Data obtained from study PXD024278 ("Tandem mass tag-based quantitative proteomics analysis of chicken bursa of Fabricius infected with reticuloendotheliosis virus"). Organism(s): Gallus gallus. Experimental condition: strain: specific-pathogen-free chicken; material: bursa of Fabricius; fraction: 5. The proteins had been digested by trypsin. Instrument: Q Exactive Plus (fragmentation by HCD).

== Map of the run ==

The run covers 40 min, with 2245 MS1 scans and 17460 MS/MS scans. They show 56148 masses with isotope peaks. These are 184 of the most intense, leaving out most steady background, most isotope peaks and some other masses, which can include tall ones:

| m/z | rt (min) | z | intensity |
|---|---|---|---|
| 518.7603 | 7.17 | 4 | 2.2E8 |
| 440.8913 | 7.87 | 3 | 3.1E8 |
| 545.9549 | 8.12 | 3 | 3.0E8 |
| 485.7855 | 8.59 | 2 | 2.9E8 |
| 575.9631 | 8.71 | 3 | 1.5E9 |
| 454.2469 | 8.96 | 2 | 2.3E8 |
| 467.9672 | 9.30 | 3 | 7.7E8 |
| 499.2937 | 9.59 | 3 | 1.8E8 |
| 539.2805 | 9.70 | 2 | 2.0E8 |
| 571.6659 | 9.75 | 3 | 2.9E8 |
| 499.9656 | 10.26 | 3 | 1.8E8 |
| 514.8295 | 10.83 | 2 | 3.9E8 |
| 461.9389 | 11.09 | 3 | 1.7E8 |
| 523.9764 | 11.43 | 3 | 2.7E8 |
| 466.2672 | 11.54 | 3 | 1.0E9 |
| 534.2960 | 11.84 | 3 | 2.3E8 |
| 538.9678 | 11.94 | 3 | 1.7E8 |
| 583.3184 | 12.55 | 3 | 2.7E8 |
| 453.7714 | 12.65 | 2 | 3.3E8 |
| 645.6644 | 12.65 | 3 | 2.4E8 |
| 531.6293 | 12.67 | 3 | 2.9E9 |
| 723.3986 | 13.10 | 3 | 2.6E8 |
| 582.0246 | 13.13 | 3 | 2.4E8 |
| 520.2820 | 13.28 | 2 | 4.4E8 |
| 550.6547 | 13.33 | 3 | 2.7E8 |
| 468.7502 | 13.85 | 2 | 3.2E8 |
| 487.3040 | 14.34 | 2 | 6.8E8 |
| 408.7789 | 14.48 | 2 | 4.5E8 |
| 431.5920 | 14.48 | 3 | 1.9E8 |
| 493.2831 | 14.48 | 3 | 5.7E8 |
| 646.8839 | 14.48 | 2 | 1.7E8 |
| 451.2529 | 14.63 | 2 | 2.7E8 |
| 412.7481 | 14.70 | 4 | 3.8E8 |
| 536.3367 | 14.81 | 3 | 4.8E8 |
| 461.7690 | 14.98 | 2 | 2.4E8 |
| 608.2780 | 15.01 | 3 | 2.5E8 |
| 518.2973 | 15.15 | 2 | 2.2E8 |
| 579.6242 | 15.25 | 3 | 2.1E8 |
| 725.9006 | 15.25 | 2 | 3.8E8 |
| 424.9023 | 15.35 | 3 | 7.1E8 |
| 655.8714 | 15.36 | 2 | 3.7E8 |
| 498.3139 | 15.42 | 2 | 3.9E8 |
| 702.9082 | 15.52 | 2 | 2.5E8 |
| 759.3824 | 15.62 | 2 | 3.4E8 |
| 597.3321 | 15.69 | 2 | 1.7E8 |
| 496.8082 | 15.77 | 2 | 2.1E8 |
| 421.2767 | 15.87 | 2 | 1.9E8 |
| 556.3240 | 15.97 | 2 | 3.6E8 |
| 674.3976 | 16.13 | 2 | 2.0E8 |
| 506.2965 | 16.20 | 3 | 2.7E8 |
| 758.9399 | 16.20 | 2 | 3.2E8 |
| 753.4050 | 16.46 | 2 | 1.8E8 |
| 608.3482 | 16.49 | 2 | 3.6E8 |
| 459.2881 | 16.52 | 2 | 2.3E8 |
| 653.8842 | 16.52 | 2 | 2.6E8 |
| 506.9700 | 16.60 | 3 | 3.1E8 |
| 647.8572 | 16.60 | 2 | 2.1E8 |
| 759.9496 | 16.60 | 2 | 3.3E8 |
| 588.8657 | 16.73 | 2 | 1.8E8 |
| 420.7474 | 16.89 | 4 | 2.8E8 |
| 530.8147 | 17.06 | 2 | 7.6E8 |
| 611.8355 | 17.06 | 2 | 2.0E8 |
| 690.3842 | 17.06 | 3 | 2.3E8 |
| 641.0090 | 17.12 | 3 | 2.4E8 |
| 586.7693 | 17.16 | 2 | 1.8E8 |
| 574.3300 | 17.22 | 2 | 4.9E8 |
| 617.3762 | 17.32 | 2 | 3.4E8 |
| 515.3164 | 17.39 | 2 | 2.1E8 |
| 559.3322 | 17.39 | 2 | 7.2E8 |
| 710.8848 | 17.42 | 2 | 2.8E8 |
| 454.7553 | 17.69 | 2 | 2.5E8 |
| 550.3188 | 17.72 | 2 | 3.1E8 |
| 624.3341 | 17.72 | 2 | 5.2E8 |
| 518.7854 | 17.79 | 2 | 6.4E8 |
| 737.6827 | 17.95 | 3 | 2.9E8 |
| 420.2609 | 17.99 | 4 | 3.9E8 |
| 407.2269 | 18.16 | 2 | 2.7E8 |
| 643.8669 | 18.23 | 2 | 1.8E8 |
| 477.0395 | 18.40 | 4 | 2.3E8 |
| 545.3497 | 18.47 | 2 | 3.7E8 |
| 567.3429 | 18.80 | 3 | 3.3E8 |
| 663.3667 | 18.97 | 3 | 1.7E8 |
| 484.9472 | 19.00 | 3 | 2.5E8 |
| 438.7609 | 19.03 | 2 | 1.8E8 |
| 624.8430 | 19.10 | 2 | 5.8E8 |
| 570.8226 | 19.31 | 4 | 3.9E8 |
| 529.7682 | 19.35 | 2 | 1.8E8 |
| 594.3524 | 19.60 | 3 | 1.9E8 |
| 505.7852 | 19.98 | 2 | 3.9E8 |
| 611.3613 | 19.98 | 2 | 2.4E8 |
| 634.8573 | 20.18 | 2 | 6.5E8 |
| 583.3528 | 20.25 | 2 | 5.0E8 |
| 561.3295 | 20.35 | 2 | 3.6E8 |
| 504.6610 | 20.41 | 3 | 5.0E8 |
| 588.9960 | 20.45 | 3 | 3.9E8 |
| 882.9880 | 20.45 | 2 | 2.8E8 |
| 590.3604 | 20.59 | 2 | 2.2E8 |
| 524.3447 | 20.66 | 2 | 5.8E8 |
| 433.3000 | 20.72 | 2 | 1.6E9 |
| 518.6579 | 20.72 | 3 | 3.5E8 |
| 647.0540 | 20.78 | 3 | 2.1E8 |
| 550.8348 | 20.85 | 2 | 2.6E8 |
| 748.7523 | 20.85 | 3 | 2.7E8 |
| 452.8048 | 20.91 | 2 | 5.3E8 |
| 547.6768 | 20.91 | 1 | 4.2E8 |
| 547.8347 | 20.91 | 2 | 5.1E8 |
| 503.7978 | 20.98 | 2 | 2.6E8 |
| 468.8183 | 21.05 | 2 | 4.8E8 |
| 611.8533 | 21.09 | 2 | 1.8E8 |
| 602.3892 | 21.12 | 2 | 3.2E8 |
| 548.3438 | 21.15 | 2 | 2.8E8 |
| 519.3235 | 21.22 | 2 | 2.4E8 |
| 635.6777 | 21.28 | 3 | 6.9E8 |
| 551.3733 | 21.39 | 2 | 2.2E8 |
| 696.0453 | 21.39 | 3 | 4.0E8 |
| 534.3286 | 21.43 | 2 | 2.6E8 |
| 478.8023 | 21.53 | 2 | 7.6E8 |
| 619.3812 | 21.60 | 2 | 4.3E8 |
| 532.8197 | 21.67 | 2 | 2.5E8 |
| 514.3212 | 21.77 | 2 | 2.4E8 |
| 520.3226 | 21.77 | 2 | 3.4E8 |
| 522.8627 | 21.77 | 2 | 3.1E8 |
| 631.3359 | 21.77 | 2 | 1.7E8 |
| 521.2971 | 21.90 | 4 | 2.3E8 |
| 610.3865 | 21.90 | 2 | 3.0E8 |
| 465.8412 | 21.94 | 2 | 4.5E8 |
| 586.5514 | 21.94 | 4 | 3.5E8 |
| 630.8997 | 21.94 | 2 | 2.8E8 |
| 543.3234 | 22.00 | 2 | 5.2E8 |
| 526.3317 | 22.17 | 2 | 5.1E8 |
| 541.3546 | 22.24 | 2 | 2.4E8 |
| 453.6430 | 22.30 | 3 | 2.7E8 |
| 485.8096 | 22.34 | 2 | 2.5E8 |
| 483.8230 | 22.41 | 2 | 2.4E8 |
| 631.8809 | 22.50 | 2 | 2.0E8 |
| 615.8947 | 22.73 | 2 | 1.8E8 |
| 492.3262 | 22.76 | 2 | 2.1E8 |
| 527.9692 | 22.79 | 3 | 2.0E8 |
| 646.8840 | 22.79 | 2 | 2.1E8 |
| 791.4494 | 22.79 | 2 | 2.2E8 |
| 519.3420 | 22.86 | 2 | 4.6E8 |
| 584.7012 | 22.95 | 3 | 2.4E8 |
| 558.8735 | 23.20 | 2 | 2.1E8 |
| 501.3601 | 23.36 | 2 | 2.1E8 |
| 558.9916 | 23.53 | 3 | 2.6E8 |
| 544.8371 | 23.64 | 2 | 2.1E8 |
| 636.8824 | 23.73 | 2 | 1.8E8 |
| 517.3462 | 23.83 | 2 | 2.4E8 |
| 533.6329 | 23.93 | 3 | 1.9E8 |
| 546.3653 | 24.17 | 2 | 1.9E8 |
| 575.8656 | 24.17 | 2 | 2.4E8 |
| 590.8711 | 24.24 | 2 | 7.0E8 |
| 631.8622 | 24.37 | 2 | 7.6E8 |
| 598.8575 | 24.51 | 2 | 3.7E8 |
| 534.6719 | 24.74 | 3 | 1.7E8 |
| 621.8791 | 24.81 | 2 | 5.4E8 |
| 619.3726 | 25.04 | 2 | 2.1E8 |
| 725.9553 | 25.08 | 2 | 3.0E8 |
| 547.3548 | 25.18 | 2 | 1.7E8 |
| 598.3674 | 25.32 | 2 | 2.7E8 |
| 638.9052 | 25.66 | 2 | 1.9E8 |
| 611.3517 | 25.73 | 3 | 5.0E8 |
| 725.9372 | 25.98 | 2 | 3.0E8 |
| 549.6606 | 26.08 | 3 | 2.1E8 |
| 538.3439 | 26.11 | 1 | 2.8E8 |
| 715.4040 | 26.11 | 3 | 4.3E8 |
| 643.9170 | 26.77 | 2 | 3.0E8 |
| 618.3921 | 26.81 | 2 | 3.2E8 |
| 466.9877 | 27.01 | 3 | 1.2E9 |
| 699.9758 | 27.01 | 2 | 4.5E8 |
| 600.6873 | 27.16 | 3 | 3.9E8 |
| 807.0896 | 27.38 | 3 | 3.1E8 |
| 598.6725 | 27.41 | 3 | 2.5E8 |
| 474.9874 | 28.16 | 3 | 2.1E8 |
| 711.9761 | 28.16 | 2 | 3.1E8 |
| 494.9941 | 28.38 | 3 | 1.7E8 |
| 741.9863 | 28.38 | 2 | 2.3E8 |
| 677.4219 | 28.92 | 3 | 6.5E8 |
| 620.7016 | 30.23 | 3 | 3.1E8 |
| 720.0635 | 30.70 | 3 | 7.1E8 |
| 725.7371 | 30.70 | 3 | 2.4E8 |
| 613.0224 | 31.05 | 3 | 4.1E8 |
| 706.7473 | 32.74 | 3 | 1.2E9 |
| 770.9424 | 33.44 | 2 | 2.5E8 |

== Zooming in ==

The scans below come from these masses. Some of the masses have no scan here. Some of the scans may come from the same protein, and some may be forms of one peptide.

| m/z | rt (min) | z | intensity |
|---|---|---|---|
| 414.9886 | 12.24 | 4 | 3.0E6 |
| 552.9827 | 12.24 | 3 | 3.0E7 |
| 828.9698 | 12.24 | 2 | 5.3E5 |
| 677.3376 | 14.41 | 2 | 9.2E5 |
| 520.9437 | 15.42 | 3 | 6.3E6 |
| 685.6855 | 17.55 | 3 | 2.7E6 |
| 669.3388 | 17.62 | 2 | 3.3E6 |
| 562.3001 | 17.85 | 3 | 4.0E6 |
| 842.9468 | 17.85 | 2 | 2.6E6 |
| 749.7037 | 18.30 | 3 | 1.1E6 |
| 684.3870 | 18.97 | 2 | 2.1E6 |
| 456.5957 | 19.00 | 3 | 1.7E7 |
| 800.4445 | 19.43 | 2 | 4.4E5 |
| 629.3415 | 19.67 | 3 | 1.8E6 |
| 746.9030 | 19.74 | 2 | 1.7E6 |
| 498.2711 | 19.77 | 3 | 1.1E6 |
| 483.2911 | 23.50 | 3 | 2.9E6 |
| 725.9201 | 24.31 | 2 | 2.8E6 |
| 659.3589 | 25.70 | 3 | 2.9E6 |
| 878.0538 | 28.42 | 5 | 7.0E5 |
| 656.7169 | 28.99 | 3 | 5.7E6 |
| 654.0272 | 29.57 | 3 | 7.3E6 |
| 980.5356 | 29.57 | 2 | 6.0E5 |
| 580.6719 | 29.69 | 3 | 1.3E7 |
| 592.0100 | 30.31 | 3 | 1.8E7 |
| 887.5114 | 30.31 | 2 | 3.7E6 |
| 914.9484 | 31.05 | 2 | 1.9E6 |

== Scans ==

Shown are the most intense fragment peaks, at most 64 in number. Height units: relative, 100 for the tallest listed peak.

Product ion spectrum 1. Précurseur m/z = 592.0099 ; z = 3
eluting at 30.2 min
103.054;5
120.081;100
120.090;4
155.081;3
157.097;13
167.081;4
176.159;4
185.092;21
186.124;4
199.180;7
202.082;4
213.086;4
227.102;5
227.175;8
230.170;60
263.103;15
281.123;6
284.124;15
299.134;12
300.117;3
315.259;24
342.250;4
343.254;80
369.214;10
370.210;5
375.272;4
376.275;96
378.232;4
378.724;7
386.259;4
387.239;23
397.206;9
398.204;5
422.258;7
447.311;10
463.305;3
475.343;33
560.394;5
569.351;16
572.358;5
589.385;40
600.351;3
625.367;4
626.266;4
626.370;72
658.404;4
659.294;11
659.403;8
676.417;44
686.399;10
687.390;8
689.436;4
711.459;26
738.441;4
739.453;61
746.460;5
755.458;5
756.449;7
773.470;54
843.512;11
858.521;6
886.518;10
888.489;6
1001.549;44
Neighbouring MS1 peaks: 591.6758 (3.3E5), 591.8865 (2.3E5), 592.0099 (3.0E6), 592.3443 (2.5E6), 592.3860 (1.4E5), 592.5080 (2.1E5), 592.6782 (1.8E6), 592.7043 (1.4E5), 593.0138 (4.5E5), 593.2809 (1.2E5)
What it could be:
- (tmt)-IPEGLFDPSNVK(tmt) (prob. 99%)
Source protein: Actin like 6A (ACTL6A, A0A8V0YYJ9)
Annotated peaks:
ion	m/z
y1	376.275
y2	475.343
y3	589.385
y4	676.417
y5	773.470
y5++	387.239
y6	888.489
b1	343.254
b3	569.351
b4	626.370
b5	739.453
b6	886.518
b7	1001.549
y3-NH3	572.358
y4-H2O	658.404
y5-H2O	755.458
y5-NH3	756.449
y5-H2O++	378.232
y5-NH3++	378.724
a1	315.259
a5	711.459
a6	858.521
internal-PS-CO	157.097
internal-PS-H2O	167.081
internal-PS	185.092
internal-SN	202.082
internal-DP	213.086
internal-PE	227.102
internal-FD	263.103
internal-PSN-H2O	281.123
internal-PEG	284.124
internal-PSN	299.134
internal-DPS	300.117
internal-PEGL	397.206
internal-PSNV	398.204
Imm-F	120.081
intact tag	230.170

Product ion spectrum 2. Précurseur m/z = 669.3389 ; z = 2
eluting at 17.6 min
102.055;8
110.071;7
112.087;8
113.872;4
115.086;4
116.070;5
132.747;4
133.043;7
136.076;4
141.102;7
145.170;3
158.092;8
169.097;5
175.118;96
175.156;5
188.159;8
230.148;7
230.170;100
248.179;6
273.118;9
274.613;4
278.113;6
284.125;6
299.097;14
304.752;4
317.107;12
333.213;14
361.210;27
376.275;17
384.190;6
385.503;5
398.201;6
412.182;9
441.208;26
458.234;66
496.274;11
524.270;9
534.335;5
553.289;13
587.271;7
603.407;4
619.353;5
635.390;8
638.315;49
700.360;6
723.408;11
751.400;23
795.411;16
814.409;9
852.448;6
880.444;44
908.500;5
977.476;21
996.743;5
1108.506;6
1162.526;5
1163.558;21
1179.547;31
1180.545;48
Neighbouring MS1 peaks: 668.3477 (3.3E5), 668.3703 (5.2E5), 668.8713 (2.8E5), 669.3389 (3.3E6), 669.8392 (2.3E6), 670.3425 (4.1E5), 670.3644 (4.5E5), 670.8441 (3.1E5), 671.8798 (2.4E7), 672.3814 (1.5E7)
What it could be:
- (tmt)-MYNIEPADR (prob. 99%)
Source protein: Ubiquitin-like modifier-activating enzyme 6 (UBA6, A0A8V0XNP1)
Annotated peaks:
ion	m/z
y1	175.118
y4	458.234
y5	587.271
y6	700.360
y7	814.409
y8	977.476
b1	361.210
b2	524.270
b3	638.315
b4	751.400
b5	880.444
b8	1163.558
y1-NH3	158.092
y2-NH3	273.118
y4-NH3	441.208
a1	333.213
a2	496.274
a4	723.408
a5	852.448
internal-PA-CO	141.102
internal-PA	169.097
internal-YN	278.113
internal-PAD	284.125
Imm-E	102.055
Imm-R-NH3	112.087
Imm-Y	136.076
intact tag	230.170

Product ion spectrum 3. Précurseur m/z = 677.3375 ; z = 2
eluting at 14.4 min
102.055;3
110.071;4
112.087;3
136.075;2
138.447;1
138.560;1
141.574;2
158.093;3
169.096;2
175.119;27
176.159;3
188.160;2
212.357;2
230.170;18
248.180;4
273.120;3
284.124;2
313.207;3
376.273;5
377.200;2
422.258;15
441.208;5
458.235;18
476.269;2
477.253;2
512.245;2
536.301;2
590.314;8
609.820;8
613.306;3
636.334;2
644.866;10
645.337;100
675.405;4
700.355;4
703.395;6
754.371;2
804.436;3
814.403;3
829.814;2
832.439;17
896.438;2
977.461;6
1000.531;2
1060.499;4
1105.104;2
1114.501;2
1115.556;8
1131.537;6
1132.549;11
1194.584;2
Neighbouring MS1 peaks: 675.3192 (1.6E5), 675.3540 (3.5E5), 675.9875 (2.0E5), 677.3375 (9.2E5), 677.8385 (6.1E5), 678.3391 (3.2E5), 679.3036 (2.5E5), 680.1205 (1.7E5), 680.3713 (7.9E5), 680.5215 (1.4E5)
Against scan 2, this peptide measures about 16.00 Da heavier. Shared peaks include that scan's y1, y4, y6, y7 and y8. Moved by the same mass: that scan's b1 to 377.200, b5 to 896.438.
What it could be:
- (tmt)-M(ox)YNIEPADR (prob. 99%)
Source protein: Ubiquitin-like modifier-activating enzyme 6 (UBA6, A0A8V0XNP1)
Annotated peaks:
ion	m/z
y1	175.119
y4	458.235
y6	700.355
y7	814.403
y8	977.461
b1	377.200
b5	896.438
y1-NH3	158.093
y2-NH3	273.120
y4-NH3	441.208
b2-CH4SO	476.269
b3-CH4SO	590.314
b4-CH4SO	703.395
b5-CH4SO	832.439
b7-CH4SO	1000.531
b8-CH4SO	1115.556
parent-CH4SO++	645.337
internal-PAD	284.124
Imm-E	102.055
Imm-R-NH3	112.087
Imm-Y	136.075
intact tag	230.170

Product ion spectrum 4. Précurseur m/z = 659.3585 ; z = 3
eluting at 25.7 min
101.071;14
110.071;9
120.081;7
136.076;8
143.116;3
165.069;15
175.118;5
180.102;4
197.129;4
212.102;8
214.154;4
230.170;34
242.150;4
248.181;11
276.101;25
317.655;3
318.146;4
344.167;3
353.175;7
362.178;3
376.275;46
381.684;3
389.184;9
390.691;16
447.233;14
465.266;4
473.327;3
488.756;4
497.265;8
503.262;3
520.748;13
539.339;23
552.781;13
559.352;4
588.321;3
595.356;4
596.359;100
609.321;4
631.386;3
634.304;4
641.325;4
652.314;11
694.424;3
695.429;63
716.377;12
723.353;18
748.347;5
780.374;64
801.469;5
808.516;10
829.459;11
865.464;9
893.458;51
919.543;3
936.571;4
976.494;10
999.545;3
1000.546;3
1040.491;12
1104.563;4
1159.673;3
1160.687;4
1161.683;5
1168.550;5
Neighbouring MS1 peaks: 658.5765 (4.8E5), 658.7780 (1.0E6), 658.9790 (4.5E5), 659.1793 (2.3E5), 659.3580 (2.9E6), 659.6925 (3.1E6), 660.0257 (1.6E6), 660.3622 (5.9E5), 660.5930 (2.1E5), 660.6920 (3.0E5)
What it could be:
- (tmt)-SM(ox)STAGLM(ox)QLVGYK(tmt) (prob. 99%)
Source protein: Citrate synthase (CS, A0A8V1A0Y3)
Annotated peaks:
ion	m/z
y1	376.275
y2	539.339
y3	596.359
y4	695.429
y5	808.516
y6	936.571
b4	652.314
b5	723.353
b6	780.374
b7	893.458
b8	1040.491
b9	1168.550
y6-NH3	919.543
b4-CH4SO	588.321
b4-H2O	634.304
b6-CH4SO	716.377
b7-CH4SO	829.459
b8-CH4SO	976.494
a7	865.464
internal-QL-CO	214.154
internal-QL	242.150
internal-M(ox)Q	276.101
internal-GLM(ox)	318.146
internal-LM(ox)Q	389.184
Imm-Q	101.071
Imm-Y	136.076
intact tag	230.170

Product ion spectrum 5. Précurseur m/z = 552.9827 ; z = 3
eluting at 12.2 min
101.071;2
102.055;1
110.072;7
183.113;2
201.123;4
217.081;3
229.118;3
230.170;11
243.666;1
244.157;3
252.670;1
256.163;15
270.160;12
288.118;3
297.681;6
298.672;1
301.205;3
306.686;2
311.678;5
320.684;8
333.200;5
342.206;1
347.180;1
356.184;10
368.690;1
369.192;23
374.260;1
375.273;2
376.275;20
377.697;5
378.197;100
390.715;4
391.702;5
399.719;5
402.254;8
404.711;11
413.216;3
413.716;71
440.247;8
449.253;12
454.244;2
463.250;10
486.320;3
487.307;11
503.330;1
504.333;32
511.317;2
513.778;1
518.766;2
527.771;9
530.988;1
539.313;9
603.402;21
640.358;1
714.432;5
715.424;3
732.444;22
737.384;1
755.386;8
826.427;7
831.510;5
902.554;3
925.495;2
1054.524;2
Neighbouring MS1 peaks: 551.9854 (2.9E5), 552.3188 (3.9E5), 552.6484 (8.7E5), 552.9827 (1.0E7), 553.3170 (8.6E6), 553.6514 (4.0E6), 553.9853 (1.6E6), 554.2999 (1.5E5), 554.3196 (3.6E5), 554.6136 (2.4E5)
What it could be:
- (tmt)-ATHTDAVEVQK(tmt) (prob. 99%)
Source protein: SON DNA and RNA binding protein (SON, A0A8V0YE42)
Annotated peaks:
ion	m/z
y1	376.275
y2	504.333
y2++	252.670
y3	603.402
y4	732.444
y5	831.510
y6	902.554
b1	301.205
b2	402.254
b3	539.313
b3++	270.160
b4	640.358
b4++	320.684
b5	755.386
b5++	378.197
b6	826.427
b6++	413.716
b7	925.495
b7++	463.250
b8++	527.771
y2-H2O	486.320
y2-NH3	487.307
y2-NH3++	244.157
y4-H2O	714.432
y4-NH3	715.424
b4-H2O++	311.678
b5-H2O	737.384
b5-H2O++	369.192
b6-H2O++	404.711
b7-H2O++	454.244
b8-H2O++	518.766
a2	374.260
a3	511.317
internal-VE-CO	201.123
internal-TD	217.081
internal-VE	229.118
internal-TDA	288.118
Imm-Q	101.071
Imm-E	102.055
Imm-H	110.072
intact tag	230.170

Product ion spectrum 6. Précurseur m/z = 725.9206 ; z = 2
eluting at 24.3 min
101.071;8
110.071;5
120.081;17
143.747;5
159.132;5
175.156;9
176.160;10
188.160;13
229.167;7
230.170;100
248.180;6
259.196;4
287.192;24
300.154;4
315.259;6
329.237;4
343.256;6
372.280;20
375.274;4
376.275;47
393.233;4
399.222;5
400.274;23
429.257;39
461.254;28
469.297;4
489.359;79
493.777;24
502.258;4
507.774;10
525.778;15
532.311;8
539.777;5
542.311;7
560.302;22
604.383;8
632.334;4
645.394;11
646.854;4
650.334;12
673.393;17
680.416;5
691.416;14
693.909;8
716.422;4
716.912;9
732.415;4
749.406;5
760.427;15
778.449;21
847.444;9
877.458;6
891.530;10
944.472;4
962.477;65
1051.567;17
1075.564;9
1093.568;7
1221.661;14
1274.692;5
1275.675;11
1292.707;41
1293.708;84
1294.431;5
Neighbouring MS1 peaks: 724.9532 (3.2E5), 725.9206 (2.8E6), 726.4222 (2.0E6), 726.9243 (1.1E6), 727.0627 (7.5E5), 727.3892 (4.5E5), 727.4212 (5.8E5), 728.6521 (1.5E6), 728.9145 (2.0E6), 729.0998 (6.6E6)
What it could be:
- (tmt)-GLC(cam)LSSDLK(tmt) (prob. 99%)
Source protein: Anaphase-promoting complex subunit 4 (ANAPC4, A0A8V0Y778)
Annotated peaks:
ion	m/z
y1	376.275
y2	489.359
y3	604.383
y4	691.416
y5	778.449
y6	891.530
y7	1051.567
b1	287.192
b2	400.274
b3	560.302
b4	673.393
b5	760.427
b6	847.444
b7	962.477
b8	1075.564
b7-H2O	944.472
a1	259.196
a2	372.280
a3	532.311
a4	645.394
parent-H2O++	716.912
intact tag	230.170

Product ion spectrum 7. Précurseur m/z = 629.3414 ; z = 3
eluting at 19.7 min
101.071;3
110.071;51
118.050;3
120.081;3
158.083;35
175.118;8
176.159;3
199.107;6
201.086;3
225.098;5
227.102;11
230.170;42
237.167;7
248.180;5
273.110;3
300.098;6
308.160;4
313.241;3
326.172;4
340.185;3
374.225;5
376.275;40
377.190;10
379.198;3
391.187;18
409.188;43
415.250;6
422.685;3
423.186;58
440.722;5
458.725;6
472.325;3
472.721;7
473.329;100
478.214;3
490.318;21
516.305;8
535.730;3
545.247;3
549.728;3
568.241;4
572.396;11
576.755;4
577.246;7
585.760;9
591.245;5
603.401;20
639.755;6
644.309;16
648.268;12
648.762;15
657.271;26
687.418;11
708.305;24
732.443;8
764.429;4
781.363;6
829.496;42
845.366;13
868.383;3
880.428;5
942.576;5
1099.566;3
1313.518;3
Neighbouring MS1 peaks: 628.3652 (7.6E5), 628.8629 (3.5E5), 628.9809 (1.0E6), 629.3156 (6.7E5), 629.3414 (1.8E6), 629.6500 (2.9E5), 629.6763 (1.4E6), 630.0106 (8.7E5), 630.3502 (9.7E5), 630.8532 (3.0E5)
What it could be:
- (tmt)-M(ox)SEDHVLPELNK(tmt) (prob. 99%)
Source protein: Anaphase-promoting complex subunit 4 (ANAPC4, A0A8V0Y778)
Annotated peaks:
ion	m/z
y1	376.275
y2	490.318
y3	603.401
y4	732.443
y5	829.496
y5++	415.250
y6	942.576
b4	708.305
b5	845.366
b5++	423.186
b6++	472.721
b4-CH4SO	644.309
b5-CH4SO	781.363
b6-CH4SO	880.428
internal-LPE	340.185
Imm-H	110.071
intact tag	230.170

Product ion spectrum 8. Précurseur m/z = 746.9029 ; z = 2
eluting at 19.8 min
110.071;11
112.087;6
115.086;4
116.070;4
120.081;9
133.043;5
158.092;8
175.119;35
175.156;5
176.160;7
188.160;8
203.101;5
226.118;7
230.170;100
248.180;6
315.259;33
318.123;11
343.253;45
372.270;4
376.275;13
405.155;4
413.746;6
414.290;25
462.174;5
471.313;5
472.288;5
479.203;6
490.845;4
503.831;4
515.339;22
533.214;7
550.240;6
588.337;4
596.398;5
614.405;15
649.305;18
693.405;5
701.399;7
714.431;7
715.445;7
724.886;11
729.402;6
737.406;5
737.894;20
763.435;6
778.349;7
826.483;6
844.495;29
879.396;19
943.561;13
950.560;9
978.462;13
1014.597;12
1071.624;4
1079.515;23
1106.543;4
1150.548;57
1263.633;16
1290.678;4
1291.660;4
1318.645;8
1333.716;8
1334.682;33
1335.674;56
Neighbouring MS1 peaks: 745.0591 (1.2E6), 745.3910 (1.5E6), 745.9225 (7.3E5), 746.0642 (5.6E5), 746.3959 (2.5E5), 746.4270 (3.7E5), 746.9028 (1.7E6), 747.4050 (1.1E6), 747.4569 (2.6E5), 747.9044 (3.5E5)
What it could be:
- (tmt)-IATVTEVAGSC(cam)R (prob. 99%)
Source protein: Anaphase-promoting complex subunit 4 (ANAPC4, A0A8V0Y778)
Annotated peaks:
ion	m/z
y1	175.119
y4	479.203
y5	550.240
y6	649.305
y7	778.349
y8	879.396
y9	978.462
y10	1079.515
y11	1150.548
b1	343.253
b2	414.290
b3	515.339
b4	614.405
b5	715.445
b6	844.495
b7	943.561
b8	1014.597
b9	1071.624
y1-NH3	158.092
y2-NH3	318.123
y3-NH3	405.155
y4-NH3	462.174
y5-NH3	533.214
b4-H2O	596.398
b6-H2O	826.483
a1	315.259
parent-H2O++	737.894
Imm-R-NH3	112.087
Imm-C(cam)	133.043
intact tag	230.170

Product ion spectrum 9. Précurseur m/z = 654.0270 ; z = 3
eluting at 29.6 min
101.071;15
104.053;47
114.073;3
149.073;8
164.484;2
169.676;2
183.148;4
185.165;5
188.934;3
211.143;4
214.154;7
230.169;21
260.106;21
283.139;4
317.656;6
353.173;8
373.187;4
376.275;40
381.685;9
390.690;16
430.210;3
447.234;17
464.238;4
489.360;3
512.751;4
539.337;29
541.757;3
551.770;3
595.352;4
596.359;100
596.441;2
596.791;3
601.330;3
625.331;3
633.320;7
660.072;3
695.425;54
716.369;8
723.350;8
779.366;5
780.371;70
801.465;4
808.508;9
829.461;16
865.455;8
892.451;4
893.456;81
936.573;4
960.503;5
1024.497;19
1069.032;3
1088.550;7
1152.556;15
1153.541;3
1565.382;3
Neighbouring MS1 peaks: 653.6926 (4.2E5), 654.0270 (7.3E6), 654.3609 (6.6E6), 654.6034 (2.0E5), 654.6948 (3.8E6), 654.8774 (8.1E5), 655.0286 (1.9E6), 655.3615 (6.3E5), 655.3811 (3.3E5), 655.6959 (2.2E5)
Relative to scan 4, this peptide measures about 15.99 Da lighter. Shared peaks include that scan's b6, b7, y1, y2, y3, y4, y5 and y6. Shifted by that mass: that scan's b8 to 1024.497, b9 to 1152.556.
What it could be:
- (tmt)-SM(ox)STAGLMQLVGYK(tmt) (prob. 99%)
Source protein: Citrate synthase (CS, A0A8V1A0Y3)
Annotated peaks:
ion	m/z
y1	376.275
y2	539.337
y3	596.359
y4	695.425
y5	808.508
y6	936.573
b2	464.238
b5	723.350
b6	780.371
b7	893.456
b8	1024.497
b9	1152.556
b7-CH4SO	829.461
b8-CH4SO	960.503
b9-CH4SO	1088.550
internal-MQ	260.106
internal-LMQ	373.187
internal-GLMQ	430.210
Imm-Q	101.071
Imm-M	104.053
intact tag	230.169

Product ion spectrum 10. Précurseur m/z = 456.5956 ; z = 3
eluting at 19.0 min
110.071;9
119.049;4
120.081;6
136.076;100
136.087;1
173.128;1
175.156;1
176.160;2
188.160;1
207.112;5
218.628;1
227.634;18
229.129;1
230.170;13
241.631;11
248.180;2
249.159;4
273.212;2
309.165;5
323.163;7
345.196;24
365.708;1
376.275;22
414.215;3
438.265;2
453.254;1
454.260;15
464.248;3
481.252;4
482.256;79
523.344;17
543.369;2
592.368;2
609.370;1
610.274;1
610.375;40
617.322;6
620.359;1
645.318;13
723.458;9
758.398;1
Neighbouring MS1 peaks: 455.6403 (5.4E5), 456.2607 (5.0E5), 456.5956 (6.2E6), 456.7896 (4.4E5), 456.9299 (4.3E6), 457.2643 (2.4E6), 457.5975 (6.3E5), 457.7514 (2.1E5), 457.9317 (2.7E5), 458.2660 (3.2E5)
What it could be:
- (tmt)-DHYLSFK(tmt) (prob. 99%)
Source protein: SON DNA and RNA binding protein (SON, A0A8V0YE42)
Annotated peaks:
ion	m/z
y1	376.275
y2	523.344
y3	610.375
y4	723.458
b1	345.196
b2	482.256
b2++	241.631
b3	645.318
b3++	323.163
b4	758.398
y3-H2O	592.368
b2-H2O	464.248
b5-H2O++	414.215
a2	454.260
a3	617.322
Imm-H	110.071
Imm-F	120.081
Imm-Y	136.076
intact tag	230.170

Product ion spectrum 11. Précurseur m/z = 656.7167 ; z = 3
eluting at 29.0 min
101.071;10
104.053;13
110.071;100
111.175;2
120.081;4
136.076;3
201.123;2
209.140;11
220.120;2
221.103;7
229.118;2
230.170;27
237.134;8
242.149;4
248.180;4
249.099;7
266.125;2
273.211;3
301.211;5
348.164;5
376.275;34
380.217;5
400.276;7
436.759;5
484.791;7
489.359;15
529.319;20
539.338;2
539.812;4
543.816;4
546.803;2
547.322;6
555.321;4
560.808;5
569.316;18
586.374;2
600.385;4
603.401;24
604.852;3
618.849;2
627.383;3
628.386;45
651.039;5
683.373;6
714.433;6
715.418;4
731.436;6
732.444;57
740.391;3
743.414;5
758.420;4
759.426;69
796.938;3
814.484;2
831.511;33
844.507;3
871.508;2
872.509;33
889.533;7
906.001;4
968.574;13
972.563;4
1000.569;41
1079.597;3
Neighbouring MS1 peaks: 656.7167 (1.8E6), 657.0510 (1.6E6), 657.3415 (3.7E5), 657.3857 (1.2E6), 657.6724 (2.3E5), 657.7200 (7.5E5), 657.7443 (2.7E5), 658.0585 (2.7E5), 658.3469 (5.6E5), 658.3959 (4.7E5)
What it could be:
- (tmt)-AVEVMIQHVENLK(tmt) (prob. 99%)
Source protein: Inositol 1,4,5-triphosphate receptor associated 2 (IRAG2, A0A8V0YPA0)
Annotated peaks:
ion	m/z
y1	376.275
y2	489.359
y3	603.401
y4	732.444
y5	831.511
y6	968.574
y6++	484.791
b1	301.211
b2	400.276
b3	529.319
b4	628.386
b5	759.426
b6	872.509
b7	1000.569
b8++	569.316
b9++	618.849
b10++	683.373
b11++	740.391
b12++	796.938
y3-NH3	586.374
y4-H2O	714.433
y4-NH3	715.418
y5-NH3	814.484
y7-NH3	1079.597
y7-H2O++	539.812
b8-NH3++	560.808
a1	273.211
a5	731.436
parent-NH3+++	651.039
internal-VE-CO	201.123
internal-HV-CO	209.140
internal-VE	229.118
internal-HV	237.134
internal-IQ	242.149
internal-QH	266.125
Imm-Q	101.071
Imm-M	104.053
Imm-H	110.071
intact tag	230.170

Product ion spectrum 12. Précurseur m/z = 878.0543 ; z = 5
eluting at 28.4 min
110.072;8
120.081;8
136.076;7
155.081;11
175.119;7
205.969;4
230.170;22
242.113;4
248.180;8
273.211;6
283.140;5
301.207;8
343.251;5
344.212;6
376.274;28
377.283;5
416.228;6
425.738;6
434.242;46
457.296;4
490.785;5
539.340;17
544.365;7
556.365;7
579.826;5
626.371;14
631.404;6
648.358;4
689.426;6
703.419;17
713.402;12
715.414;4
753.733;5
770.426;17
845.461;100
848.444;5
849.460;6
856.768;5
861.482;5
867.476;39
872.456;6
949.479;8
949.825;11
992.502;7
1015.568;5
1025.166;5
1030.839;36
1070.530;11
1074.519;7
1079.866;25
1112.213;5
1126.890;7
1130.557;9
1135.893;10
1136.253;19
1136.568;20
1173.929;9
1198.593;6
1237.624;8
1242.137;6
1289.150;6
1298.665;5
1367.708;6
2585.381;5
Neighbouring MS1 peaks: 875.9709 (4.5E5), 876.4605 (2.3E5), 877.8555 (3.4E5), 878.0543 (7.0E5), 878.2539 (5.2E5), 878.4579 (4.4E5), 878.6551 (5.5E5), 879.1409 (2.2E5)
What it could be:
- (tmt)-APYVGMVTK(tmt)PASEQSQDFSIHNEDFPALPGSSYK(tmt) isolated at M+1 (prob. 85%)
Source protein: CCR4-NOT transcription complex subunit 2 (CNOT2, Q5ZKI3)
Annotated peaks:
ion	m/z
y1	376.274
y2	539.340
y3	626.371
y4	713.402
y5	770.426
y6	867.476
y6++	434.242
y7++	490.785
y10++	648.358
b1	301.207
b6	848.444
b9++	703.419
b22+++	949.479
b23+++	992.502
b24+++	1030.839
b25+++	1079.866
b26+++	1112.213
b27+++	1135.893
y6-H2O	849.460
b20-H2O++	1289.150
a1	273.211
internal-PG	155.081
internal-PGS	242.113
internal-TK(tmt)P	556.365
Imm-H	110.072
Imm-F	120.081
Imm-Y	136.076
intact tag	230.170

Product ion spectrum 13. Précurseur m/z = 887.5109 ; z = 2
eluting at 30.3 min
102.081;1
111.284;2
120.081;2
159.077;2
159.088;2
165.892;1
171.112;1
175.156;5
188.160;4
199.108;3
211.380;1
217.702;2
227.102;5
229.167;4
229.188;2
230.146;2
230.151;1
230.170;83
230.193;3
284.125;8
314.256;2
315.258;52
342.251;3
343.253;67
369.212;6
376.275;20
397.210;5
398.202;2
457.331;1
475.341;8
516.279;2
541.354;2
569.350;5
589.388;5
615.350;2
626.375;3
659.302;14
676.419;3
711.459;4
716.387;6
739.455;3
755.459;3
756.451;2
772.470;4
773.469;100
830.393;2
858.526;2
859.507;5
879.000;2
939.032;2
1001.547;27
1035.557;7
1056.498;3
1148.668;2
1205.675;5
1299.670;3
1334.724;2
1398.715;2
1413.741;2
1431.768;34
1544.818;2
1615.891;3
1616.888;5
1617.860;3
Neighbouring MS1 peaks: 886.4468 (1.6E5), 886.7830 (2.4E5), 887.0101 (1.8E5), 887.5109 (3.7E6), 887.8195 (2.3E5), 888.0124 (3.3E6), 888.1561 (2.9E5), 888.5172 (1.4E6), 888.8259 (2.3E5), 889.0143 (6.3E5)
The same neutral mass as scan 1, in a different charge state and at about the same time. The peaks in common include scan 1's b4, b5, b7, y1, y2, y3, y4 and y5.
What it could be:
- (tmt)-IPEGLFDPSNVK(tmt) (prob. 99%)
Source protein: Actin like 6A (ACTL6A, A0A8V0YYJ9)
Annotated peaks:
ion	m/z
y1	376.275
y2	475.341
y3	589.388
y4	676.419
y5	773.469
y7	1035.557
y8	1148.668
y9	1205.675
y10	1334.724
y11	1431.768
y11++	716.387
b1	343.253
b3	569.350
b4	626.375
b5	739.455
b7	1001.547
b10	1299.670
y2-H2O	457.331
y5-H2O	755.459
y5-NH3	756.451
y11-H2O	1413.741
a1	315.258
a3	541.354
a5	711.459
parent-NH3++	879.000
internal-GL	171.112
internal-PE-CO	199.108
internal-PE	227.102
internal-PEG	284.125
internal-PEGL	397.210
internal-PSNV	398.202
internal-PEGLFD	659.302
Imm-F	120.081
intact tag	230.170

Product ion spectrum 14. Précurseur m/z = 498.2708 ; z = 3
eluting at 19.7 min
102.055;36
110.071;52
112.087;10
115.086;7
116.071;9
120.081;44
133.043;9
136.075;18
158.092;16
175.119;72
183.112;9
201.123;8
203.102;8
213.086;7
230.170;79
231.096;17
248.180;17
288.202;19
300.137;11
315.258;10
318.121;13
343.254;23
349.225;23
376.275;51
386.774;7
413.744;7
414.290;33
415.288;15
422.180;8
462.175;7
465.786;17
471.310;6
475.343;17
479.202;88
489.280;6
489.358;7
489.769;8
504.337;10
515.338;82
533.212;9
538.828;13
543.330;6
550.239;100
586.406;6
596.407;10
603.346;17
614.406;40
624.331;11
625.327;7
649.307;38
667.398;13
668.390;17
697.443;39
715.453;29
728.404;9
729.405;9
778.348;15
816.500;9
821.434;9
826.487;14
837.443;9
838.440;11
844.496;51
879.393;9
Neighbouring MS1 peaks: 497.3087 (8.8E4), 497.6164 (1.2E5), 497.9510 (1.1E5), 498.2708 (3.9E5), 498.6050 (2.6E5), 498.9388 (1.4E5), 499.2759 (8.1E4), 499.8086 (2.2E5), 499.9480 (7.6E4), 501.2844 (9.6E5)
The same neutral mass as scan 8, at another charge and at about the same time. Recurring here: that scan's b5, b6, y1, y4, y5, y6, y7 and y8.
What it could be:
- (tmt)-IATVTEVAGSC(cam)R (prob. 99%)
Source protein: Anaphase-promoting complex subunit 4 (ANAPC4, A0A8V0Y778)
Annotated peaks:
ion	m/z
y1	175.119
y3	422.180
y4	479.202
y5	550.239
y6	649.307
y7	778.348
y8	879.393
b1	343.254
b2	414.290
b3	515.338
b4	614.406
b5	715.453
b6	844.496
y1-NH3	158.092
y2-NH3	318.121
y4-NH3	462.175
y4-H2O++	231.096
y5-NH3	533.212
b5-H2O	697.443
b6-H2O	826.487
a1	315.258
a6	816.500
internal-TV-H2O	183.112
internal-TV	201.123
Imm-E	102.055
Imm-R-NH3	112.087
Imm-C(cam)	133.043
intact tag	230.170

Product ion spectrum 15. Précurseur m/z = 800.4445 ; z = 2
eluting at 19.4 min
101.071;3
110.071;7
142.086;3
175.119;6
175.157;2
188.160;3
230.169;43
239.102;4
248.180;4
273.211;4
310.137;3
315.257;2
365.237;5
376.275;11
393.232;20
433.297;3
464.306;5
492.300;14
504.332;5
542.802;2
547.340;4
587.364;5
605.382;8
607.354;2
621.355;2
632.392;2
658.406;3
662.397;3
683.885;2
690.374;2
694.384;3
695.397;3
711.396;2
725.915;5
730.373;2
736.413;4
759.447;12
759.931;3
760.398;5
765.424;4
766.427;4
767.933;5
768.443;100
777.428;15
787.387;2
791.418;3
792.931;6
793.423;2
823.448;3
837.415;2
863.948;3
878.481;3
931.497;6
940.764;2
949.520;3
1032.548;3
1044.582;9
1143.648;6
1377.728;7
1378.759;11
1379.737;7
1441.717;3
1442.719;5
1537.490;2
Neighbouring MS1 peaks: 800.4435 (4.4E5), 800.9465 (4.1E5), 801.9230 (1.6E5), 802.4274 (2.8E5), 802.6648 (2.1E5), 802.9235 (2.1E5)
What it could be:
- (tmt)-YVLGDTAM(ox)QK(tmt) (prob. 99%)
Source protein: Ubiquitin-like modifier-activating enzyme 6 (UBA6, A0A8V0XNP1)
Annotated peaks:
ion	m/z
y1	376.275
y2	504.332
y5	823.448
b1	393.232
b2	492.300
b3	605.382
b4	662.397
b5	777.428
b6	878.481
b7	949.520
y4-CH4SO	658.406
y5-CH4SO	759.447
y8-CH4SO	1044.582
y9-CH4SO	1143.648
b3-H2O	587.364
b7-H2O	931.497
b8-CH4SO	1032.548
a1	365.237
a2	464.306
parent-CH4SO++	768.443
Imm-Q	101.071
intact tag	230.169

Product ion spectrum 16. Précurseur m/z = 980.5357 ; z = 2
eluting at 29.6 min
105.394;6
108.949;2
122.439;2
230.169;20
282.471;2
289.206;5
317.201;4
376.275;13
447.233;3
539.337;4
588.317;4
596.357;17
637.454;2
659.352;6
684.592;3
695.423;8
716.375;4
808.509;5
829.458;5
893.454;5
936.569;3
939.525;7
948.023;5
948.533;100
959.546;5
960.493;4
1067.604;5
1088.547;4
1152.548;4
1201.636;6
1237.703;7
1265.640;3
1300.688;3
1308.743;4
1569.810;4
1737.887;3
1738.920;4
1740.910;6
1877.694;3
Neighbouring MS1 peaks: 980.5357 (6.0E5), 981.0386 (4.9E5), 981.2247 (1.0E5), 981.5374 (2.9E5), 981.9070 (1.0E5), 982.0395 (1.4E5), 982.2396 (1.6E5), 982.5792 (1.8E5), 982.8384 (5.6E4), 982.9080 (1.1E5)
The same neutral mass as scan 9, at another charge and at about the same time. The peaks in common include that scan's b7, b9, y1, y2, y3, y4, y5 and y6.
What it could be:
- (tmt)-SM(ox)STAGLMQLVGYK(tmt) (prob. 99%)
Source protein: Citrate synthase (CS, A0A8V1A0Y3)
Annotated peaks:
ion	m/z
y1	376.275
y2	539.337
y3	596.357
y4	695.423
y5	808.509
y6	936.569
y7	1067.604
y9	1237.703
y10	1308.743
b1	317.201
b7	893.454
b9	1152.548
b10	1265.640
b4-CH4SO	588.317
b5-CH4SO	659.352
b6-CH4SO	716.375
b7-CH4SO	829.458
b8-CH4SO	960.493
b9-CH4SO	1088.547
b10-CH4SO	1201.636
a1	289.206
parent-CH4SO++	948.533
intact tag	230.169

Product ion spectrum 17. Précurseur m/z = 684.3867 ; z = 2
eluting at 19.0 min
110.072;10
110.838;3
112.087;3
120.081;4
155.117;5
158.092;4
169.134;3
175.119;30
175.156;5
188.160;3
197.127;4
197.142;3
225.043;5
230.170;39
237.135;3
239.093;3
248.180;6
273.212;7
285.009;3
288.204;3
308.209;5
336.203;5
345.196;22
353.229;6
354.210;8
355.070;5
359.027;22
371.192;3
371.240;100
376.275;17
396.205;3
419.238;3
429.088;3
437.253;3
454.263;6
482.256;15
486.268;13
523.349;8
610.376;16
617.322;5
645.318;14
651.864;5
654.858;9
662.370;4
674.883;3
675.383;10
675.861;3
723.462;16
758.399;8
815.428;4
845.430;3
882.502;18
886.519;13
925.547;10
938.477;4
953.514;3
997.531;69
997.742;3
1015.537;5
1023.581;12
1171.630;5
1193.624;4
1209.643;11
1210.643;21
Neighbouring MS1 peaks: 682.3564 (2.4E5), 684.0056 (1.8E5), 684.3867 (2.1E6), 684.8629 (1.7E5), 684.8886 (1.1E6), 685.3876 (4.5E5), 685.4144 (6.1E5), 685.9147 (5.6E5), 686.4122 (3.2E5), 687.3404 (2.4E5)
The same neutral mass as scan 10, in a different charge state and at about the same time. Shared peaks include that scan's b1, b2, b3, b4, y1, y2, y3 and y4.
What it could be:
- (tmt)-DHYLSFK(tmt) (prob. 99%)
Source protein: SON DNA and RNA binding protein (SON, A0A8V0YE42)
Annotated peaks:
ion	m/z
y1	376.275
y2	523.349
y3	610.376
y4	723.462
y5	886.519
y6	1023.581
b1	345.196
b2	482.256
b3	645.318
b4	758.399
b5	845.430
y4-H2O++	353.229
a2	454.263
a3	617.322
parent-H2O++	675.383
Imm-H	110.072
Imm-F	120.081
intact tag	230.170

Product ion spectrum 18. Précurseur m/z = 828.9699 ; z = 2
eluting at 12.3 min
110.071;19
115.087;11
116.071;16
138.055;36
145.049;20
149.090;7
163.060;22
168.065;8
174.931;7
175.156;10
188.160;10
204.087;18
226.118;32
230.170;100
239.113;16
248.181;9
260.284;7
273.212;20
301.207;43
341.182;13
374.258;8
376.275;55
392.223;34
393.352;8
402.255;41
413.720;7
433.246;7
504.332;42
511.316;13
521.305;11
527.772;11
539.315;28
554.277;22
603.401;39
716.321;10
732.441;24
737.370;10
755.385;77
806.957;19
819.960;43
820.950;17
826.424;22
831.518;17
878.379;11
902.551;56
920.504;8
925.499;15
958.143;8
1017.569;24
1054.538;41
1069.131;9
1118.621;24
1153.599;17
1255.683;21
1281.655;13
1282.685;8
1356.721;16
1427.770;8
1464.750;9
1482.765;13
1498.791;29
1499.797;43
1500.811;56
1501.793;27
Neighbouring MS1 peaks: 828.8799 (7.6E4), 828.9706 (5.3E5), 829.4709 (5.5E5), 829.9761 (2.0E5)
The same neutral mass as scan 5, at another charge and at about the same time. The peaks in common include scan 5's b7, b8++, y1, y2, y3, y4, y5 and y6.
What it could be:
- (tmt)-ATHTDAVEVQK(tmt) (prob. 99%)
Source protein: SON DNA and RNA binding protein (SON, A0A8V0YE42)
Annotated peaks:
ion	m/z
y1	376.275
y2	504.332
y3	603.401
y4	732.441
y5	831.518
y6	902.551
y7	1017.569
y8	1118.621
y9	1255.683
y10	1356.721
b1	301.207
b2	402.255
b3	539.315
b5	755.385
b6	826.424
b6++	413.720
b7	925.499
b8	1054.538
b8++	527.772
b9	1153.599
b10	1281.655
b3-H2O	521.305
b5-H2O	737.370
a1	273.212
a2	374.258
a3	511.316
parent-H2O++	819.960
internal-TH	239.113
Imm-H	110.071
intact tag	230.170

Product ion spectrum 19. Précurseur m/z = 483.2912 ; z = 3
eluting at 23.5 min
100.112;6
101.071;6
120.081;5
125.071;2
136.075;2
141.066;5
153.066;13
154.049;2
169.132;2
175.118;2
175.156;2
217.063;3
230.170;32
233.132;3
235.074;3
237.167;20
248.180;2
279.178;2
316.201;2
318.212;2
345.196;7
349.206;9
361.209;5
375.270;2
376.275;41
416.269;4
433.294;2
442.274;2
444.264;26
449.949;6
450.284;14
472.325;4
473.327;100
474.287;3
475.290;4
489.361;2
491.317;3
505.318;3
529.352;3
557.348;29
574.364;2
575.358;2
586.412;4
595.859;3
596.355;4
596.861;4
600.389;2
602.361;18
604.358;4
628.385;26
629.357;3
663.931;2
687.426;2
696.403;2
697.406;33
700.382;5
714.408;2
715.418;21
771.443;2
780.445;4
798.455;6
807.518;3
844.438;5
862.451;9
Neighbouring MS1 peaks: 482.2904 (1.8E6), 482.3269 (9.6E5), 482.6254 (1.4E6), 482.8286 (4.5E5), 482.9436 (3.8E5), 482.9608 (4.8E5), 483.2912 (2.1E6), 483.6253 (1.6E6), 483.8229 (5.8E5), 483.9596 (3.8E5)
What it could be:
- (tmt)-DVLASM(ox)IPK(tmt) (prob. 99%)
Source protein: Citrate synthase (CS, A0A8V1A0Y3)
Annotated peaks:
ion	m/z
y1	376.275
y2	473.327
y2++	237.167
y3	586.412
b1	345.196
b2	444.264
b3	557.348
b4	628.385
b5	715.418
b6	862.451
b5-H2O	697.406
b6-CH4SO	798.455
b6-H2O	844.438
a2	416.269
a3	529.352
a4	600.389
a5	687.426
internal-SM(ox)-H2O	217.063
internal-SM(ox)	235.074
intact tag	230.170

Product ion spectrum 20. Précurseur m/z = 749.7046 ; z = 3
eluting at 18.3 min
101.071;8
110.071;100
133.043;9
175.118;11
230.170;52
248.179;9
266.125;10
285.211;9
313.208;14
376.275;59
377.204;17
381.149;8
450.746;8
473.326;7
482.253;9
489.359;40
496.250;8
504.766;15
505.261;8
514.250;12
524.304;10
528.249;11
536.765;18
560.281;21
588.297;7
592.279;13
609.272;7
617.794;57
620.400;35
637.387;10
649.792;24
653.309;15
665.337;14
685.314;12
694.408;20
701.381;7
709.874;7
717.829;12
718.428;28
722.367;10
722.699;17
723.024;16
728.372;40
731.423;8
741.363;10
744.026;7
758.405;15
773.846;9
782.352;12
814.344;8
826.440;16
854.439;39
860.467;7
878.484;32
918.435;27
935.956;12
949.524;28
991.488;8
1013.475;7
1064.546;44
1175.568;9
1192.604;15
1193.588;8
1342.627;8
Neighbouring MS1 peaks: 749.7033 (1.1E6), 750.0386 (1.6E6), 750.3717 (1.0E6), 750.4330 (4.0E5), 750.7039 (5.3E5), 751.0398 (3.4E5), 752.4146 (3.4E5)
What it could be:
- (tmt)-M(ox)PNIGC(cam)HQDAEEMLK(tmt) (prob. 99%)
Source protein: Ubiquitin-like modifier-activating enzyme 6 (UBA6, A0A8V0XNP1)
Annotated peaks:
ion	m/z
y1	376.275
y2	489.359
y3	620.400
y5	878.484
y6	949.524
y7	1064.546
y8	1192.604
y9++	665.337
y14++	935.956
b1	377.204
b3	588.297
b4	701.381
b5	758.405
b6	918.435
b7++	528.249
b8++	592.279
b9++	649.792
b10++	685.314
y4-H2O	731.423
y5-H2O	860.467
y8-NH3	1175.568
b3-CH4SO	524.304
b4-CH4SO	637.387
b5-CH4SO	694.408
b6-CH4SO	854.439
parent-CH4SO+++	728.372
parent-NH3+++	744.026
internal-HQ	266.125
internal-HQD	381.149
Imm-Q	101.071
Imm-H	110.071
Imm-C(cam)	133.043
intact tag	230.170

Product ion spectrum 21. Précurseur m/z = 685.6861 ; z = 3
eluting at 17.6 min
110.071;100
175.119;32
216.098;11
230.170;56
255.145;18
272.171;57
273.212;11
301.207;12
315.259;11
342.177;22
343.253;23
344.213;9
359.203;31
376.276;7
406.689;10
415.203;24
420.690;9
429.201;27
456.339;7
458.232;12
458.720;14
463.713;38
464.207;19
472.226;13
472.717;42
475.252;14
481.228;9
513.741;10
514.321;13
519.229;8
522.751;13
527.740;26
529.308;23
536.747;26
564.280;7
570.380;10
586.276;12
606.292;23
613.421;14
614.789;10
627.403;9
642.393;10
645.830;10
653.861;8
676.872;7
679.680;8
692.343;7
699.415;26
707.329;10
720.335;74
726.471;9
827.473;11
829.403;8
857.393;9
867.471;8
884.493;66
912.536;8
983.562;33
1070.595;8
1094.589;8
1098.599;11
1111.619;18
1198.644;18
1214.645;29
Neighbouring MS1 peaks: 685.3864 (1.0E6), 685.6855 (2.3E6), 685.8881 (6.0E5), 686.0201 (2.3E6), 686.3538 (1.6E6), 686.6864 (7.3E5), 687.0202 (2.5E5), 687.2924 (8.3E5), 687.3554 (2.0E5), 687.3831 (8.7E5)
What it could be:
- (tmt)-NMMNHSQVGQGIGIPSR (prob. 95%)
Source protein: CCR4-NOT transcription complex subunit 2 (CNOT2, Q5ZKI3)
Annotated peaks:
ion	m/z
y1	175.119
y3	359.203
y5	529.308
y6	642.393
y7	699.415
y8	827.473
y9	884.493
y10	983.562
y11	1111.619
y12	1198.644
b1	344.213
b2	475.252
b3	606.292
b4	720.335
b5	857.393
b5++	429.201
b6++	472.717
b7++	536.747
b8++	586.276
b9++	614.789
b11++	707.329
y3-NH3	342.177
y9-NH3	867.471
y11-NH3	1094.589
b5-NH3++	420.690
b6-H2O++	463.713
b6-NH3++	464.207
b7-H2O++	527.740
a4	692.343
a5	829.403
parent-H2O+++	679.680
internal-SQ	216.098
Imm-H	110.071
intact tag	230.170

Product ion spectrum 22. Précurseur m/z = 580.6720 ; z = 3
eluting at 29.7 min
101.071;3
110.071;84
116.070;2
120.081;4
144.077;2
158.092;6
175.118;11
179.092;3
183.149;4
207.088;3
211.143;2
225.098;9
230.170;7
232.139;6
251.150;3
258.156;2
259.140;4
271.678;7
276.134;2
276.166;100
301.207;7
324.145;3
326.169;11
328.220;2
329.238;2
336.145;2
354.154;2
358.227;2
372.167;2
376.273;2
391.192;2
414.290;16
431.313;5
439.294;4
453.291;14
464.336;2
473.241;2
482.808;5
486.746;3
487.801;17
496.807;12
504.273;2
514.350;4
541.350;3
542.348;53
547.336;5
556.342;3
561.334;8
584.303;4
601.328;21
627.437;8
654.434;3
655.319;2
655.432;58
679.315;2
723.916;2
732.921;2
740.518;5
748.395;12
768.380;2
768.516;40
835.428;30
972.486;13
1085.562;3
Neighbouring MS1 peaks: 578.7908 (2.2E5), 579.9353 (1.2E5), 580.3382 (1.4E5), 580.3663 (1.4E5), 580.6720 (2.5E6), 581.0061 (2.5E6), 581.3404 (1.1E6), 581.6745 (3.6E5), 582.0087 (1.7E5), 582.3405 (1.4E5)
What it could be:
- (tmt)-ALQLLHSFPLDTR (prob. 99%)
Source protein: Ubiquitin-like modifier-activating enzyme 6 (UBA6, A0A8V0XNP1)
Annotated peaks:
ion	m/z
y1	175.118
y2	276.166
y3	391.192
y4	504.273
y5	601.328
y6	748.395
y7	835.428
y8	972.486
y8++	486.746
y9	1085.562
b1	301.207
b2	414.290
b3	542.348
b4	655.432
b5	768.516
b6++	453.291
b7++	496.807
b11++	732.921
y1-NH3	158.092
y2-H2O	258.156
y2-NH3	259.140
y5-NH3	584.303
b7-H2O++	487.801
b8-H2O++	561.334
b11-H2O++	723.916
a3	514.350
a4	627.437
a5	740.518
internal-PL-CO	183.149
internal-HS-H2O	207.088
internal-PL	211.143
internal-HS	225.098
internal-LH	251.150
internal-PLD	326.169
internal-HSF-H2O	354.154
internal-HSF	372.167
internal-FPLD	473.241
Imm-Q	101.071
Imm-H	110.071
Imm-F	120.081
intact tag	230.170

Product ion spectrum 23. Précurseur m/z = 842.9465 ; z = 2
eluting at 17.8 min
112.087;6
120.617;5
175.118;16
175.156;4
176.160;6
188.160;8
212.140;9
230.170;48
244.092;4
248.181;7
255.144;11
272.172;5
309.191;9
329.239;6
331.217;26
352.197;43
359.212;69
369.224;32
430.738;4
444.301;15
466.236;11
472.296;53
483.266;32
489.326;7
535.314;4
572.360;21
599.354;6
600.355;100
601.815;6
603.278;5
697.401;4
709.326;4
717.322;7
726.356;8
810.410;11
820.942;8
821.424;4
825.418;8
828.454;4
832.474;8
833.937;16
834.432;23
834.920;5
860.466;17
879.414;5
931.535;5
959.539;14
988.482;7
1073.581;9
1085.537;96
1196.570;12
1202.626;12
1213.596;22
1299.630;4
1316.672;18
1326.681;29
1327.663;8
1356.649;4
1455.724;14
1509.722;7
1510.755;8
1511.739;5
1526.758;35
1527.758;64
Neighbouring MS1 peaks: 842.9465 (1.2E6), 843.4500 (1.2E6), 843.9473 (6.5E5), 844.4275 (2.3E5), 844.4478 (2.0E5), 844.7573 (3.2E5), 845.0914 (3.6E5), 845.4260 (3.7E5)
What it could be:
- (tmt)-ELQPYVNENPPR (prob. 99%)
Source protein: ACD shelterin complex subunit and telomerase recruitment factor (ACD, A0A8V0ZPF2)
Annotated peaks:
ion	m/z
y1	175.118
y2	272.172
y3	369.224
y4	483.266
y6	726.356
y7	825.418
y8	988.482
y9	1085.537
y10	1213.596
y11	1326.681
b1	359.212
b2	472.296
b3	600.355
b4	697.401
b5	860.466
b6	959.539
b7	1073.581
b8	1202.626
b9	1316.672
y2-NH3	255.144
y3-NH3	352.197
y4-NH3	466.236
y6-NH3	709.326
y10-NH3	1196.570
b9-NH3	1299.630
a1	331.217
a2	444.301
a3	572.360
a5	832.474
parent-H2O++	833.937
parent-NH3++	834.432
internal-NE	244.092
internal-PYVNE	603.278
internal-PYVNEN	717.322
Imm-R-NH3	112.087
intact tag	230.170

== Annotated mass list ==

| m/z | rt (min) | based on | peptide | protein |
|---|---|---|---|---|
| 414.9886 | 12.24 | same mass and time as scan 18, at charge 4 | (tmt)-ATHTDAVEVQK(tmt) | SON |
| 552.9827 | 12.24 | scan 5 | (tmt)-ATHTDAVEVQK(tmt) | SON |
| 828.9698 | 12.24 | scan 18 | (tmt)-ATHTDAVEVQK(tmt) | SON |
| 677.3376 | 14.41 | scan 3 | (tmt)-M(ox)YNIEPADR | UBA6 |
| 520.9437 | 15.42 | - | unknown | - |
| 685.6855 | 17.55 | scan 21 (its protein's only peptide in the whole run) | (tmt)-NMMNHSQVGQGIGIPSR | CNOT2 (rests on one peptide) |
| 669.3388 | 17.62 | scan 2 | (tmt)-MYNIEPADR | UBA6 |
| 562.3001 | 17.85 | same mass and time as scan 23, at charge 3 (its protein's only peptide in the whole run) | (tmt)-ELQPYVNENPPR | ACD (rests on one peptide) |
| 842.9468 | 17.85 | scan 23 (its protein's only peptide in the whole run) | (tmt)-ELQPYVNENPPR | ACD (rests on one peptide) |
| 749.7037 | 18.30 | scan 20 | (tmt)-M(ox)PNIGC(cam)HQDAEEMLK(tmt) | UBA6 |
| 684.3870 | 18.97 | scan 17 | (tmt)-DHYLSFK(tmt) | SON |
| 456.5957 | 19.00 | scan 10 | (tmt)-DHYLSFK(tmt) | SON |
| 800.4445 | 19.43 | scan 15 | (tmt)-YVLGDTAM(ox)QK(tmt) | UBA6 |
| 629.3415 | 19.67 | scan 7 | (tmt)-M(ox)SEDHVLPELNK(tmt) | ANAPC4 |
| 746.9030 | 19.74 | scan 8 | (tmt)-IATVTEVAGSC(cam)R | ANAPC4 |
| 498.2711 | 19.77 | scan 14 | (tmt)-IATVTEVAGSC(cam)R | ANAPC4 |
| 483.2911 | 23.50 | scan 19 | (tmt)-DVLASM(ox)IPK(tmt) | Citrate synthase (A0A8V1A0Y3) |
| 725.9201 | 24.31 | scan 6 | (tmt)-GLC(cam)LSSDLK(tmt) | ANAPC4 |
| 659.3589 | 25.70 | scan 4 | (tmt)-SM(ox)STAGLM(ox)QLVGYK(tmt) | Citrate synthase (A0A8V1A0Y3) |
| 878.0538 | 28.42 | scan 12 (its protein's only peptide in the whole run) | (tmt)-APYVGMVTK(tmt)PASEQSQDFSIHNEDFPALPGSSYK(tmt) isolated at M+1 | CNOT2 (rests on one peptide) |
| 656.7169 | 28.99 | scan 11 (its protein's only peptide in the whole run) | (tmt)-AVEVMIQHVENLK(tmt) | IRAG2 (rests on one peptide) |
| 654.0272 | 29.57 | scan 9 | (tmt)-SM(ox)STAGLMQLVGYK(tmt) | Citrate synthase (A0A8V1A0Y3) |
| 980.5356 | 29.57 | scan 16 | (tmt)-SM(ox)STAGLMQLVGYK(tmt) | Citrate synthase (A0A8V1A0Y3) |
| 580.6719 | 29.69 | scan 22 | (tmt)-ALQLLHSFPLDTR | UBA6 |
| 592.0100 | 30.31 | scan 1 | (tmt)-IPEGLFDPSNVK(tmt) | ACTL6A |
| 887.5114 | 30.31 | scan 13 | (tmt)-IPEGLFDPSNVK(tmt) | ACTL6A |
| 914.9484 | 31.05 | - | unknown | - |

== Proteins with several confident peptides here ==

- Scans 2, 3, 15, 20 and 22: 4 peptides of Ubiquitin-like modifier-activating enzyme 6 (UBA6, A0A8V0XNP1). These scans cover residues 35-44, 328-342, 701-713 and 858-866 of its 1038 residues.
- Scans 4, 9, 16 and 19: 2 peptides of Citrate synthase (CS, A0A8V1A0Y3). These scans cover residues 39-47 and 455-468 of its 511 residues.
- Scans 5, 10, 17 and 18: 2 peptides of SON DNA and RNA binding protein (SON, A0A8V0YE42). These scans cover residues 937-947 and 1312-1318 of its 2489 residues.
- Scans 6, 7, 8 and 14: 3 peptides of Anaphase-promoting complex subunit 4 (ANAPC4, A0A8V0Y778). These scans cover residues 226-246 and 461-472 of its 837 residues.
- Scans 12 and 21: 2 peptides of CCR4-NOT transcription complex subunit 2 (CNOT2, Q5ZKI3). These scans cover residues 118-134 and 236-269 of its 520 residues.